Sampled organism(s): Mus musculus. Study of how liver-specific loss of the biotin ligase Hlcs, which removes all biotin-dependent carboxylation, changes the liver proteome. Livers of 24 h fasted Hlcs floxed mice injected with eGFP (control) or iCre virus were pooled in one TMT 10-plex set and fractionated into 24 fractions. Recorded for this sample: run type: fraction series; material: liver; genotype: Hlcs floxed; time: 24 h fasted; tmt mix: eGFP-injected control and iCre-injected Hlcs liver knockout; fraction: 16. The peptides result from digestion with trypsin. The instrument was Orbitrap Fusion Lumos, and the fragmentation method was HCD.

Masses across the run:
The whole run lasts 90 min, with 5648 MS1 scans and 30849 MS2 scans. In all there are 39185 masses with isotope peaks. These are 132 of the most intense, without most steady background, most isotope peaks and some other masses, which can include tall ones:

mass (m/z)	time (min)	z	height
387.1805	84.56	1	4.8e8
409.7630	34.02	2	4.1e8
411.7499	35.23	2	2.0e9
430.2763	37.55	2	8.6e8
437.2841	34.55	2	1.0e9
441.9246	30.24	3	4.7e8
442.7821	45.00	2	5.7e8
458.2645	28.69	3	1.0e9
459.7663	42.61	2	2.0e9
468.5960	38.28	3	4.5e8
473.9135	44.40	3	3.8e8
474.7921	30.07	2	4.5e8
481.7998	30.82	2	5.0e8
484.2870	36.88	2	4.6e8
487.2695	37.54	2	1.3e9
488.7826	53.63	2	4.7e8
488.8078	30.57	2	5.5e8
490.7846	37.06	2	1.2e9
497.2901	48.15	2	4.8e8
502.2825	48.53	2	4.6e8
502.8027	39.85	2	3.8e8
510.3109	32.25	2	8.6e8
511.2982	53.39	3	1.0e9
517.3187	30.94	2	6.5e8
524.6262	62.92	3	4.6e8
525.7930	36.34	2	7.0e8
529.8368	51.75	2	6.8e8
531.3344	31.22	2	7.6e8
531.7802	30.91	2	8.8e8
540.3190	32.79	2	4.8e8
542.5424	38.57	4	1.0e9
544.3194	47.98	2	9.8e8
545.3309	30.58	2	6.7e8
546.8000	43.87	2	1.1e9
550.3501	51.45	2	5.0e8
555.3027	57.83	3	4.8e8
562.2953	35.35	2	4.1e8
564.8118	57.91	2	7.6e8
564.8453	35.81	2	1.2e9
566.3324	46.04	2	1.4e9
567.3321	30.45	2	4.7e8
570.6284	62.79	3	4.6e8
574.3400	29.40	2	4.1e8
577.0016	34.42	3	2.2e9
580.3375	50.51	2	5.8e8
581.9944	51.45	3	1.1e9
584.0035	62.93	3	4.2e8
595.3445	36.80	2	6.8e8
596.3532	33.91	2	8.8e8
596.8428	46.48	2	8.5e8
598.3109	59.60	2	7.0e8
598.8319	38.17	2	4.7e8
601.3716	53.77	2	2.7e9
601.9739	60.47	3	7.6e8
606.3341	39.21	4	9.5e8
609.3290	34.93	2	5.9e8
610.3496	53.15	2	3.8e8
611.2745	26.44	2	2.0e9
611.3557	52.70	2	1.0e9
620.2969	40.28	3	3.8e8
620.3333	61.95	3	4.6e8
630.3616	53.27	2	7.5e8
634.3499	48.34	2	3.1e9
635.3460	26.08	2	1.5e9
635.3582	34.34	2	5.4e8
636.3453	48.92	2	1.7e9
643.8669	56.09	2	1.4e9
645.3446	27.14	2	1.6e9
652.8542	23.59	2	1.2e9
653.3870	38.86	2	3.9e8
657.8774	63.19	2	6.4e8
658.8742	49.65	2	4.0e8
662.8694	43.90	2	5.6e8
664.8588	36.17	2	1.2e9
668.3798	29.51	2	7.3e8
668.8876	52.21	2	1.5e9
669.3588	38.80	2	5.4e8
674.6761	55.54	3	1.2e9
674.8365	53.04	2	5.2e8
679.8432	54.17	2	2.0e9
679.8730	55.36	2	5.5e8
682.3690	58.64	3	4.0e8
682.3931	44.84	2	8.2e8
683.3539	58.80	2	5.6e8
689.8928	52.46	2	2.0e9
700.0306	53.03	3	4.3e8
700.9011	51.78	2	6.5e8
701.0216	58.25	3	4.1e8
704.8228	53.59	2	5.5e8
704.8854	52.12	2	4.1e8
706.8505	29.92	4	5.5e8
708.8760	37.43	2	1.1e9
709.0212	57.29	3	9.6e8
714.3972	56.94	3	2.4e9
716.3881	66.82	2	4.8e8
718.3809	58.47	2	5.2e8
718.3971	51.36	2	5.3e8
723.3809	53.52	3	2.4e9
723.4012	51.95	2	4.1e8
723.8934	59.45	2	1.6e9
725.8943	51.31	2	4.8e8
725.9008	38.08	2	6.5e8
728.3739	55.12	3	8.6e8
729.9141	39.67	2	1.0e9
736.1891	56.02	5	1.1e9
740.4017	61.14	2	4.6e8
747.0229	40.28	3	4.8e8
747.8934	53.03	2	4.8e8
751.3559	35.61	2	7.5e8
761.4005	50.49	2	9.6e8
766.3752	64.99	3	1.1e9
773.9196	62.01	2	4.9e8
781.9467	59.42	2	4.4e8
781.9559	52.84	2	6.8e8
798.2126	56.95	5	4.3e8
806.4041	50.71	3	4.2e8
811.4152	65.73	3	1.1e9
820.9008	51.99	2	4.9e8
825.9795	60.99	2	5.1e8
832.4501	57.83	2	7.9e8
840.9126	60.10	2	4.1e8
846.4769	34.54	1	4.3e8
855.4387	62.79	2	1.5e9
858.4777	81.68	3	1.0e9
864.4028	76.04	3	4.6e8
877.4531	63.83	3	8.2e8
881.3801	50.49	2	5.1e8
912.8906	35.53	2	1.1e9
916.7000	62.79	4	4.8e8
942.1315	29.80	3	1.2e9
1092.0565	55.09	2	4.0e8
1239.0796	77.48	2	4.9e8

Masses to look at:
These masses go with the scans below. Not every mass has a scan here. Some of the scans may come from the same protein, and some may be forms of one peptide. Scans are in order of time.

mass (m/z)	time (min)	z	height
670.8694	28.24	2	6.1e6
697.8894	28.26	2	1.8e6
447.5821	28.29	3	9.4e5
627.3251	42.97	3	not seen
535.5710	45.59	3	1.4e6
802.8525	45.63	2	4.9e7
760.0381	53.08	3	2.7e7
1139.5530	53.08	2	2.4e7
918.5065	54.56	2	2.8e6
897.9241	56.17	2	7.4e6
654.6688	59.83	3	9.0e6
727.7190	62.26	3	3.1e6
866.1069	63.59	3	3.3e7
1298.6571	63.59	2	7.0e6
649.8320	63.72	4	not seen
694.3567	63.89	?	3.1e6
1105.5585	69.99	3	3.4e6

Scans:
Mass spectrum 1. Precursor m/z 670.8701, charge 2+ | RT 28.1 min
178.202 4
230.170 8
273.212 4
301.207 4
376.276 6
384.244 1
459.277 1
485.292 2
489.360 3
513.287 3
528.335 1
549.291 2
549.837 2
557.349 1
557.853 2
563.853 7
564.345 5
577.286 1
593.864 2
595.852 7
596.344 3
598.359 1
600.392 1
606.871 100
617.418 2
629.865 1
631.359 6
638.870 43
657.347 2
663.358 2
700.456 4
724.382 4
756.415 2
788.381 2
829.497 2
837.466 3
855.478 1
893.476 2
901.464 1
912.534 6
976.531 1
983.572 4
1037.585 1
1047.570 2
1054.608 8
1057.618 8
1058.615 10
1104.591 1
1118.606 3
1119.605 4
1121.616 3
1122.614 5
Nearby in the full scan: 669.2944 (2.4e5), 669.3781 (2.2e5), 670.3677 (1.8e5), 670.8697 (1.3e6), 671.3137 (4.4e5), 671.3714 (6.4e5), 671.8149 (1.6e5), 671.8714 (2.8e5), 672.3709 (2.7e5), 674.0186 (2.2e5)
First choice: [+229.1629]-AM[+15.9949]EM[+15.9949]QIK[+229.1629], 90%
Labelled peaks: y1 376.276, y2 489.360, y3 617.418, b1 301.207, b3 577.286, y3-NH3 600.392, y4-CH4SO 700.456, y5-CH4SO 829.497, y6-CH4SO 976.531, b2-CH4SO 384.244, b3-CH4SO 513.287, b5-CH4SO 788.381, b6-CH4SO 901.464, a1 273.212, a3 549.291, parent-CH4SO^2+ 638.870, whole tag 230.170

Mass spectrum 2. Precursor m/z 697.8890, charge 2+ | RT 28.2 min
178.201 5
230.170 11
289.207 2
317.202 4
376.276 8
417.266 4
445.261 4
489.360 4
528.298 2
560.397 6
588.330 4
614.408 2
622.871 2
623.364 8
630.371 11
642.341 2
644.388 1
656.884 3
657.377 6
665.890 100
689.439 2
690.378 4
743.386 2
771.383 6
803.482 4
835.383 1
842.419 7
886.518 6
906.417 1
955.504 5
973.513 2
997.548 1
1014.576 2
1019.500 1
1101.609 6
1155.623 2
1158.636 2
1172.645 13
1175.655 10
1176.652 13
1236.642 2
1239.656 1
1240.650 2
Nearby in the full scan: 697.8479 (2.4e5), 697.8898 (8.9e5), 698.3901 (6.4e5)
First choice: [+229.1629]-SQM[+15.9949]NEALK[+229.1629], 90%
Labelled peaks: y1 376.276, y2 489.360, y3 560.397, y4 689.439, y5 803.482, b1 317.202, b2 445.261, b5 835.383, b6 906.417, b7 1019.500, y6-CH4SO 886.518, y7-CH4SO 1014.576, b3-CH4SO 528.298, b4-CH4SO 642.341, b5-CH4SO 771.383, b6-CH4SO 842.419, b7-CH4SO 955.504, a1 289.207, a2 417.266, parent-CH4SO^2+ 665.890, whole tag 230.170

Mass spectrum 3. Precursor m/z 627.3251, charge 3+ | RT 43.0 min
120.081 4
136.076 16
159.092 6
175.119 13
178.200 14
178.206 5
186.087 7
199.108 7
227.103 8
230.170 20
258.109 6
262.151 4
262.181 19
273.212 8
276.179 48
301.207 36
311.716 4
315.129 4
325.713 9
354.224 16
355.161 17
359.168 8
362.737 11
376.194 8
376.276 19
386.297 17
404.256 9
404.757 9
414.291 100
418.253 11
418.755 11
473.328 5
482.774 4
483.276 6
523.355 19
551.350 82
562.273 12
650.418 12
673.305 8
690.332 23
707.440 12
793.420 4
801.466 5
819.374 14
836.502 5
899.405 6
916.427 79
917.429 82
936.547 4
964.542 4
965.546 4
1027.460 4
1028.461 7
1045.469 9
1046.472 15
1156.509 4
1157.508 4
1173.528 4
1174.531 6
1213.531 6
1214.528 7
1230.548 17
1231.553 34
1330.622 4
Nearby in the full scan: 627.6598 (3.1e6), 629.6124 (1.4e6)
First choice: [+229.1629]-AIHVGQEPEQWNSR, 99%
Labelled peaks: y1 175.119, y2 262.151, y3 376.194, y4 562.273, y5 690.332, y6 819.374, y7 916.427, y8 1045.469, y9 1173.528, y10 1230.548, b1 301.207, b2 414.291, b3 551.350, b3^2+ 276.179, b4 650.418, b4^2+ 325.713, b5 707.440, b5^2+ 354.224, b6^2+ 418.253, b7 964.542, b7^2+ 482.774, y3-NH3 359.168, y5-NH3 673.305, y7-NH3 899.405, y8-H2O 1027.460, y9-NH3 1156.509, y10-NH3 1213.531, a1 273.212, a2 386.297, a3 523.355, a7 936.547, internal-GQ 186.087, internal-EP-CO 199.108, internal-EP 227.103, internal-QE 258.109, internal-GQE 315.129, internal-QEP 355.161, Imm-W 159.092, whole tag 230.170, b6^2+ M+1 418.755, y7 M+1 917.429, b7 M+1 965.546, y9-NH3 M+1 1157.508, y10-NH3 M+1 1214.528

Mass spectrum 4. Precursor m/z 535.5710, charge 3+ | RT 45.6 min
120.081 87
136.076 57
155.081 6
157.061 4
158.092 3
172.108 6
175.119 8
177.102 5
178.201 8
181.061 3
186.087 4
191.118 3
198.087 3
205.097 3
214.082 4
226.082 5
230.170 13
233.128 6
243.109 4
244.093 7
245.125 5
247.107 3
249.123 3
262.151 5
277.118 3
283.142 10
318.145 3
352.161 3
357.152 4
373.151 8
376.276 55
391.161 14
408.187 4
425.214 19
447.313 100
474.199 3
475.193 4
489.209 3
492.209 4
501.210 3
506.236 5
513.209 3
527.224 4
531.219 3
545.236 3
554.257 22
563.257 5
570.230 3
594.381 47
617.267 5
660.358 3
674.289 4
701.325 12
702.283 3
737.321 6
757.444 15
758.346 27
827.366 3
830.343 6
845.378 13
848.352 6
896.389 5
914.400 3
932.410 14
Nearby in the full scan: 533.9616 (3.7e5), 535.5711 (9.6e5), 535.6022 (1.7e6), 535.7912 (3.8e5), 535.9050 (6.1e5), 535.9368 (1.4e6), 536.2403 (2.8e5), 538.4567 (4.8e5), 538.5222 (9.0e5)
First choice: QDFPGQSSGFEYSR, 99%
Labelled peaks: y1 175.119, y2 262.151, y3 425.214, y4 554.257, y5 701.325, y6 758.346, y7 845.378, y8 932.410, b2 244.093, b3 391.161, b5 545.236, y1-NH3 158.092, y2-NH3 245.125, y3-NH3 408.187, y7-H2O 827.366, y8-H2O 914.400, b2-H2O 226.082, b3-H2O 373.151, b5-H2O 527.224, internal-PG 155.081, internal-GF-CO 177.102, internal-GQ 186.087, internal-GF 205.097, internal-FE-CO 249.123, internal-FE 277.118, internal-PGQ 283.142, Imm-F 120.081, Imm-Y 136.076

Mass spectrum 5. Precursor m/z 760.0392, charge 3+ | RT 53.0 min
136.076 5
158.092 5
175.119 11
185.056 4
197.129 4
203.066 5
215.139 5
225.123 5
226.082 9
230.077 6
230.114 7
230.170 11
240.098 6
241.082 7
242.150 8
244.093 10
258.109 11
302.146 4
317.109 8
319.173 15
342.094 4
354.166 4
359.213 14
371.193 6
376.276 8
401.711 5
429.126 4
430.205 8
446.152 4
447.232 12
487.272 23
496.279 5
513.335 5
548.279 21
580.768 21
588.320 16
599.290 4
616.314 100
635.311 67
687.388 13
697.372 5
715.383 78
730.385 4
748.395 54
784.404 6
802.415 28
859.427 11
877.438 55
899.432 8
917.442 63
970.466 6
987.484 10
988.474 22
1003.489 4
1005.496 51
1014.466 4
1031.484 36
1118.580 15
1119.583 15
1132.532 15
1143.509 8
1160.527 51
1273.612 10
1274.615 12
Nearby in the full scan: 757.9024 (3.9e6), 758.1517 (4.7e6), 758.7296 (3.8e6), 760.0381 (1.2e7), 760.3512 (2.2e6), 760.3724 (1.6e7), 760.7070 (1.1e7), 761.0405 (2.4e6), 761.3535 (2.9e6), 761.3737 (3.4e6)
First choice: [+229.1629]-EQEVSDNELQELSTQGSR, 99%
Labelled peaks: y1 175.119, y3 319.173, y4 447.232, y5 548.279, y6 635.311, y7 748.395, y8 877.438, y9 1005.496, y10 1118.580, b1 359.213, b2 487.272, b3 616.314, b4 715.383, b5 802.415, b6 917.442, b7 1031.484, b8 1160.527, b9 1273.612, y1-NH3 158.092, y3-NH3 302.146, y4-NH3 430.205, y7-H2O 730.385, y8-H2O 859.427, y9-H2O 987.484, y9-NH3 988.474, b3-NH3 599.290, b4-H2O 697.372, b5-H2O 784.404, b6-H2O 899.432, b7-NH3 1014.466, b8-NH3 1143.509, a3 588.320, a4 687.388, a7 1003.489, a8 1132.532, internal-SD-H2O 185.056, internal-SD 203.066, internal-NE-H2O 226.082, internal-DN 230.077, internal-TQ 230.114, internal-QE-H2O 240.098, internal-LQ 242.150, internal-NE 244.093, internal-QE 258.109, internal-SDN 317.109, internal-ELQ 371.193, internal-SDNE 446.152, whole tag 230.170, y10 M+1 1119.583, b9 M+1 1274.615

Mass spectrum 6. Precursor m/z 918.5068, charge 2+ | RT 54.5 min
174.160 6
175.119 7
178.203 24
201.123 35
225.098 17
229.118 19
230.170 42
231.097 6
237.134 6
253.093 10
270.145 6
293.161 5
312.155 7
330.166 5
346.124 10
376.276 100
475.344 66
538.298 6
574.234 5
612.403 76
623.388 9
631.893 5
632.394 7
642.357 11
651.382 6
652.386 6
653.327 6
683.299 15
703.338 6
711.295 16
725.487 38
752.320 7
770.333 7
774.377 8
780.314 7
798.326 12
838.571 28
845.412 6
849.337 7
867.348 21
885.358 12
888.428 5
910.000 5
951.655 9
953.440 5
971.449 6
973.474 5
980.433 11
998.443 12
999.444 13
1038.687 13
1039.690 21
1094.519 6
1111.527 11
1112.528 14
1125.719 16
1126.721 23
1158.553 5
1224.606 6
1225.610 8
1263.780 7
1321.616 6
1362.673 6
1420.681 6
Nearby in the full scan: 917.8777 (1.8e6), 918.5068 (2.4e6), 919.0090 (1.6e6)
First choice: no peptide assigned

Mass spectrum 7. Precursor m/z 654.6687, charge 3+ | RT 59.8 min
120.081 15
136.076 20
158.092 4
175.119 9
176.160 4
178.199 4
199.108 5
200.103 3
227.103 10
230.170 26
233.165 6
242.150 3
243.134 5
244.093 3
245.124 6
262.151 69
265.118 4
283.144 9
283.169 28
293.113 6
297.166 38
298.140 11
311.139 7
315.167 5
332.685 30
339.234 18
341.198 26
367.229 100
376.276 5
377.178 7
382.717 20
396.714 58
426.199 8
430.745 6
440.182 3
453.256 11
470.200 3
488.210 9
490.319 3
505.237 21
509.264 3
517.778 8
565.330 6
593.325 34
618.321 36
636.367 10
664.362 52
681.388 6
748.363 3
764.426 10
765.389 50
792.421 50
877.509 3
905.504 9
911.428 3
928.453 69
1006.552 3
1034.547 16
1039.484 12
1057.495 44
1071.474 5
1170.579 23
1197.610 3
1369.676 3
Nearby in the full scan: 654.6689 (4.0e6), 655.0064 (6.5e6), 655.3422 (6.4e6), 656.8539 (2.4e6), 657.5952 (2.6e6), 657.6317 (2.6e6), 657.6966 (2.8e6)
First choice: [+229.1629]-HPEAQLEYFIQDSR, 99%
Labelled peaks: y1 175.119, y2 262.151, y3 377.178, y4 505.237, y5 618.321, y6 765.389, y7 928.453, y8 1057.495, y9 1170.579, y11 1369.676, b1 367.229, b3 593.325, b3^2+ 297.166, b4 664.362, b4^2+ 332.685, b5 792.421, b5^2+ 396.714, b6 905.504, b6^2+ 453.256, b7 1034.547, b7^2+ 517.778, b8 1197.610, y1-NH3 158.092, y2-NH3 245.124, y4-NH3 488.210, y6-NH3 748.363, y7-NH3 911.428, y8-H2O 1039.484, b7-NH3^2+ 509.264, a1 339.234, a3 565.330, a4 636.367, a5 764.426, a6 877.509, a7 1006.552, internal-PE-CO 199.108, internal-AQ 200.103, internal-PE 227.103, internal-QL 242.150, internal-LE 243.134, internal-QD 244.093, internal-EY-CO 265.118, internal-YF-CO 283.144, internal-EY 293.113, internal-PEA 298.140, internal-YF 311.139, internal-PEAQ 426.199, internal-EYF 440.182, Imm-F 120.081, Imm-Y 136.076, whole tag 230.170

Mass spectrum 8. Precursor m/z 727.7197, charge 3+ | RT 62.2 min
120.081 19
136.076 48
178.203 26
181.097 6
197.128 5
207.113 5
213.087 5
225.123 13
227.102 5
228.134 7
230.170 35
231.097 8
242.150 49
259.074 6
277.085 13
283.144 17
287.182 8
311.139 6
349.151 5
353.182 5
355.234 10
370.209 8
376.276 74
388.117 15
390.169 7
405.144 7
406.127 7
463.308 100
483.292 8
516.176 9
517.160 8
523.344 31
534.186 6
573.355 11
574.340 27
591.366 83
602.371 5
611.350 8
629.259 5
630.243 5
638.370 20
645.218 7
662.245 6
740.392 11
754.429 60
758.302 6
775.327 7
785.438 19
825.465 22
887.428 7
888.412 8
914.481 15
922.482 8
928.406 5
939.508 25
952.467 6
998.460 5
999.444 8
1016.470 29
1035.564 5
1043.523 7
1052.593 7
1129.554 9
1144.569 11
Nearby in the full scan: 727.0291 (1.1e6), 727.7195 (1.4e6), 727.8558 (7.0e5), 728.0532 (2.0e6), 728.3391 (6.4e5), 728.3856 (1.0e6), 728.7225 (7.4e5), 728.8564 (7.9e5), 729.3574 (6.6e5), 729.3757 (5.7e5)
First choice: LQLQQEM[+15.9949]ELLNAYQSK[+229.1629], 99%
Labelled peaks: y1 376.276, y2 463.308, y3 591.366, y4 754.429, y5 825.465, y6 939.508, y7 1052.593, b2 242.150, b3 355.234, b4 483.292, b5 611.350, b6 740.392, b7 887.428, b8 1016.470, b9 1129.554, y3-H2O 573.355, y3-NH3 574.340, y3-H2O^2+ 287.182, y6-NH3 922.482, y7-NH3 1035.564, b2-NH3 225.123, b8-CH4SO 952.467, b8-H2O 998.460, b8-NH3 999.444, internal-LN 228.134, internal-EM[+15.9949]-H2O 259.074, internal-EM[+15.9949] 277.085, internal-NAY 349.151, internal-QLQ 370.209, internal-EM[+15.9949]E-H2O 388.117, internal-M[+15.9949]EL 390.169, internal-QEM[+15.9949] 405.144, internal-EM[+15.9949]E 406.127, internal-QEM[+15.9949]E 534.186, Imm-Y 136.076, whole tag 230.170

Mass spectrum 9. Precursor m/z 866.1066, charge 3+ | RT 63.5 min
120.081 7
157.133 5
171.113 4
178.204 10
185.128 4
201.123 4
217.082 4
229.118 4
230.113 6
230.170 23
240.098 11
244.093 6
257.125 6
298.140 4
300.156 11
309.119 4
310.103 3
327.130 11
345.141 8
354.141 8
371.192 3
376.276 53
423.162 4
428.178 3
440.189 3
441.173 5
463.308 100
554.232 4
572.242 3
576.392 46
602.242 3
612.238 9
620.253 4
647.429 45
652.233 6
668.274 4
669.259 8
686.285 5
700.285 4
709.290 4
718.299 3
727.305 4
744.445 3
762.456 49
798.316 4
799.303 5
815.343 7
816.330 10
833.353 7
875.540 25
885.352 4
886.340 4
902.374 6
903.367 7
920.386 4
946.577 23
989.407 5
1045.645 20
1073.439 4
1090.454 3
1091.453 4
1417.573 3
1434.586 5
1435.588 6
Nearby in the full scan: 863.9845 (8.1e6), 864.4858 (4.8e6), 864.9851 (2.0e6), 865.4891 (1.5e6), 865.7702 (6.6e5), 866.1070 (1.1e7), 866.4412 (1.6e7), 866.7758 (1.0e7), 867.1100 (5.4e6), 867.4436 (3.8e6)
First choice: QQNSNGGFSSTQDTVVALDALSK[+229.1629], 99%
Labelled peaks: y1 376.276, y2 463.308, y3 576.392, y4 647.429, y5 762.456, y6 875.540, y7 946.577, y8 1045.645, b2 257.125, b5 572.242, b7 686.285, b8 833.353, b9 920.386, y5-H2O 744.445, b2-NH3 240.098, b3-NH3 354.141, b4-H2O 440.189, b4-NH3 441.173, b5-H2O 554.232, b6-NH3 612.238, b7-H2O 668.274, b7-NH3 669.259, b8-H2O 815.343, b8-NH3 816.330, b9-H2O 902.374, b9-NH3 903.367, b10-H2O 989.407, b11-H2O 1090.454, b14-H2O 1434.586, internal-AL-CO 157.133, internal-VA 171.113, internal-AL 185.128, internal-TV 201.123, internal-DT 217.082, internal-LD 229.118, internal-TQ 230.113, internal-QD 244.093, internal-ALD 300.156, internal-TQD-H2O 327.130, internal-TQD 345.141, internal-ALDA 371.192, Imm-F 120.081, whole tag 230.170, b11-H2O M+1 1091.453, b14-H2O M+1 1435.588

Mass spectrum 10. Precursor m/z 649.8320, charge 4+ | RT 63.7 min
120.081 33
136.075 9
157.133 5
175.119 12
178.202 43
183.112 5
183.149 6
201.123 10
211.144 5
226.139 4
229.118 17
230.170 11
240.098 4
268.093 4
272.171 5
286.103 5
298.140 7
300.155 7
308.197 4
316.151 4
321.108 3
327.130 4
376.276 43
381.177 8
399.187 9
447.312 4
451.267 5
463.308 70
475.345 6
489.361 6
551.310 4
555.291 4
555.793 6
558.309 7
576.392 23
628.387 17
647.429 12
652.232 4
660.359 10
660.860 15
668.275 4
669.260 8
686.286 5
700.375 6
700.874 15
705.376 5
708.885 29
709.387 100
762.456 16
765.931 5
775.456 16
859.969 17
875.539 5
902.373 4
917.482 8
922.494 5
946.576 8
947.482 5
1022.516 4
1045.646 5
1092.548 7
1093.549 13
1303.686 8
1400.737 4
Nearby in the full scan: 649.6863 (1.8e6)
The same neutral mass as scan 9, in a different charge state and at about the same time. Shared peaks include that scan's y1, y2, y3, y4, y5, y6, y7 and y8.
First choice: QQNSNGGFSSTQDTVVALDALSK[+229.1629], 90%
Labelled peaks: y1 376.276, y2 463.308, y3 576.392, y4 647.429, y5 762.456, y6 875.539, y7 946.576, y8 1045.646, b7 686.286, b2-NH3 240.098, b7-H2O 668.275, b7-NH3 669.260, b9-H2O 902.373, internal-DTV-H2O 298.140, internal-ALD 300.155, internal-DTV 316.151, Imm-F 120.081, whole tag 230.170

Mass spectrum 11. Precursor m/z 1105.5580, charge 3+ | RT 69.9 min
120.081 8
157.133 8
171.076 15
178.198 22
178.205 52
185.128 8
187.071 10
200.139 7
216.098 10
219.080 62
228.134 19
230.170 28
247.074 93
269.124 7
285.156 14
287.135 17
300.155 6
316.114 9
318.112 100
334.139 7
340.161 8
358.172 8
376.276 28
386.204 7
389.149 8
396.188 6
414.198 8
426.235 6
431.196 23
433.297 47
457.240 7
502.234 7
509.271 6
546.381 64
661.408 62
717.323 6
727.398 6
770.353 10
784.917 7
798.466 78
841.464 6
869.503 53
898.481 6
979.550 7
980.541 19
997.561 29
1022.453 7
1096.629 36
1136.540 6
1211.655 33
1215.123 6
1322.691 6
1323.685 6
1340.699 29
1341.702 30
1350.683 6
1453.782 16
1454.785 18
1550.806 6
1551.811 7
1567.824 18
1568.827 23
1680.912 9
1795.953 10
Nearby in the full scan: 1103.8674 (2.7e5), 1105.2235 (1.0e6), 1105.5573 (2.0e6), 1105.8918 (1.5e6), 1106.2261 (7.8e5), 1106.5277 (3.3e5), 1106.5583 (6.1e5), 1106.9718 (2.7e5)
First choice: [+229.1629]-HGM[+15.9949]C[+57.0215]LYLEPQGTLFAEVTFFNPVIER selected as M+1, 30%; else something else, 70%
Labelled peaks: y6 727.398, y11 1350.683, y13 1568.827, y13^2+ 784.917, y14^2+ 841.464, y2-NH3 287.135, y13-H2O 1550.806, y13-NH3 1551.811, Imm-F 120.081

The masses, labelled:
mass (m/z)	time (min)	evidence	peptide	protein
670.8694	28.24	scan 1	[+229.1629]-AM[+15.9949]EM[+15.9949]QIK[+229.1629]	Taok3
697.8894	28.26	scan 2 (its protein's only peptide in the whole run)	[+229.1629]-SQM[+15.9949]NEALK[+229.1629]	Fam151b (rests on one peptide)
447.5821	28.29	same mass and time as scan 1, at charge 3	[+229.1629]-AM[+15.9949]EM[+15.9949]QIK[+229.1629]	Taok3
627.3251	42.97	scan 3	[+229.1629]-AIHVGQEPEQWNSR	Cth
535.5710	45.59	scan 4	QDFPGQSSGFEYSR	Cth
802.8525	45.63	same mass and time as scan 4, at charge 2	QDFPGQSSGFEYSR	Cth
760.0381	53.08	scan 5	[+229.1629]-EQEVSDNELQELSTQGSR	Clu
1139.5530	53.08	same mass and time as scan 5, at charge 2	[+229.1629]-EQEVSDNELQELSTQGSR	Clu
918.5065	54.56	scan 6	unlabelled	-
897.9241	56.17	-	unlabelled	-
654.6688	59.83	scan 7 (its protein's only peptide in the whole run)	[+229.1629]-HPEAQLEYFIQDSR	Acsf3 (rests on one peptide)
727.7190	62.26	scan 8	LQLQQEM[+15.9949]ELLNAYQSK[+229.1629]	Taok3
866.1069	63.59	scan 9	QQNSNGGFSSTQDTVVALDALSK[+229.1629]	Mug1 (or a close relative)
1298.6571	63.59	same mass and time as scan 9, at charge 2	QQNSNGGFSSTQDTVVALDALSK[+229.1629]	Mug1 (or a close relative)
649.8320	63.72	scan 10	QQNSNGGFSSTQDTVVALDALSK[+229.1629]	Mug1 (or a close relative)
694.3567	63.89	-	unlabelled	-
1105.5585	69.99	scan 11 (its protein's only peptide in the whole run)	[+229.1629]-HGM[+15.9949]C[+57.0215]LYLEPQGTLFAEVTFFNPVIER selected as M+1 (only a guess)	Pkn2, if the peptide is right (rests on one peptide)

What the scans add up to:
- Scans 1 and 8: 2 peptides of Serine/threonine-protein kinase TAO3 (Taok3, Q8BYC6). These scans cover residues 714-720 and 800-815 of its 898 residues.
- Scans 3 and 4: 2 peptides of Cystathionine gamma-lyase (Cth, Q8VCN5). These scans cover residues 21-34 and 48-61 of its 398 residues.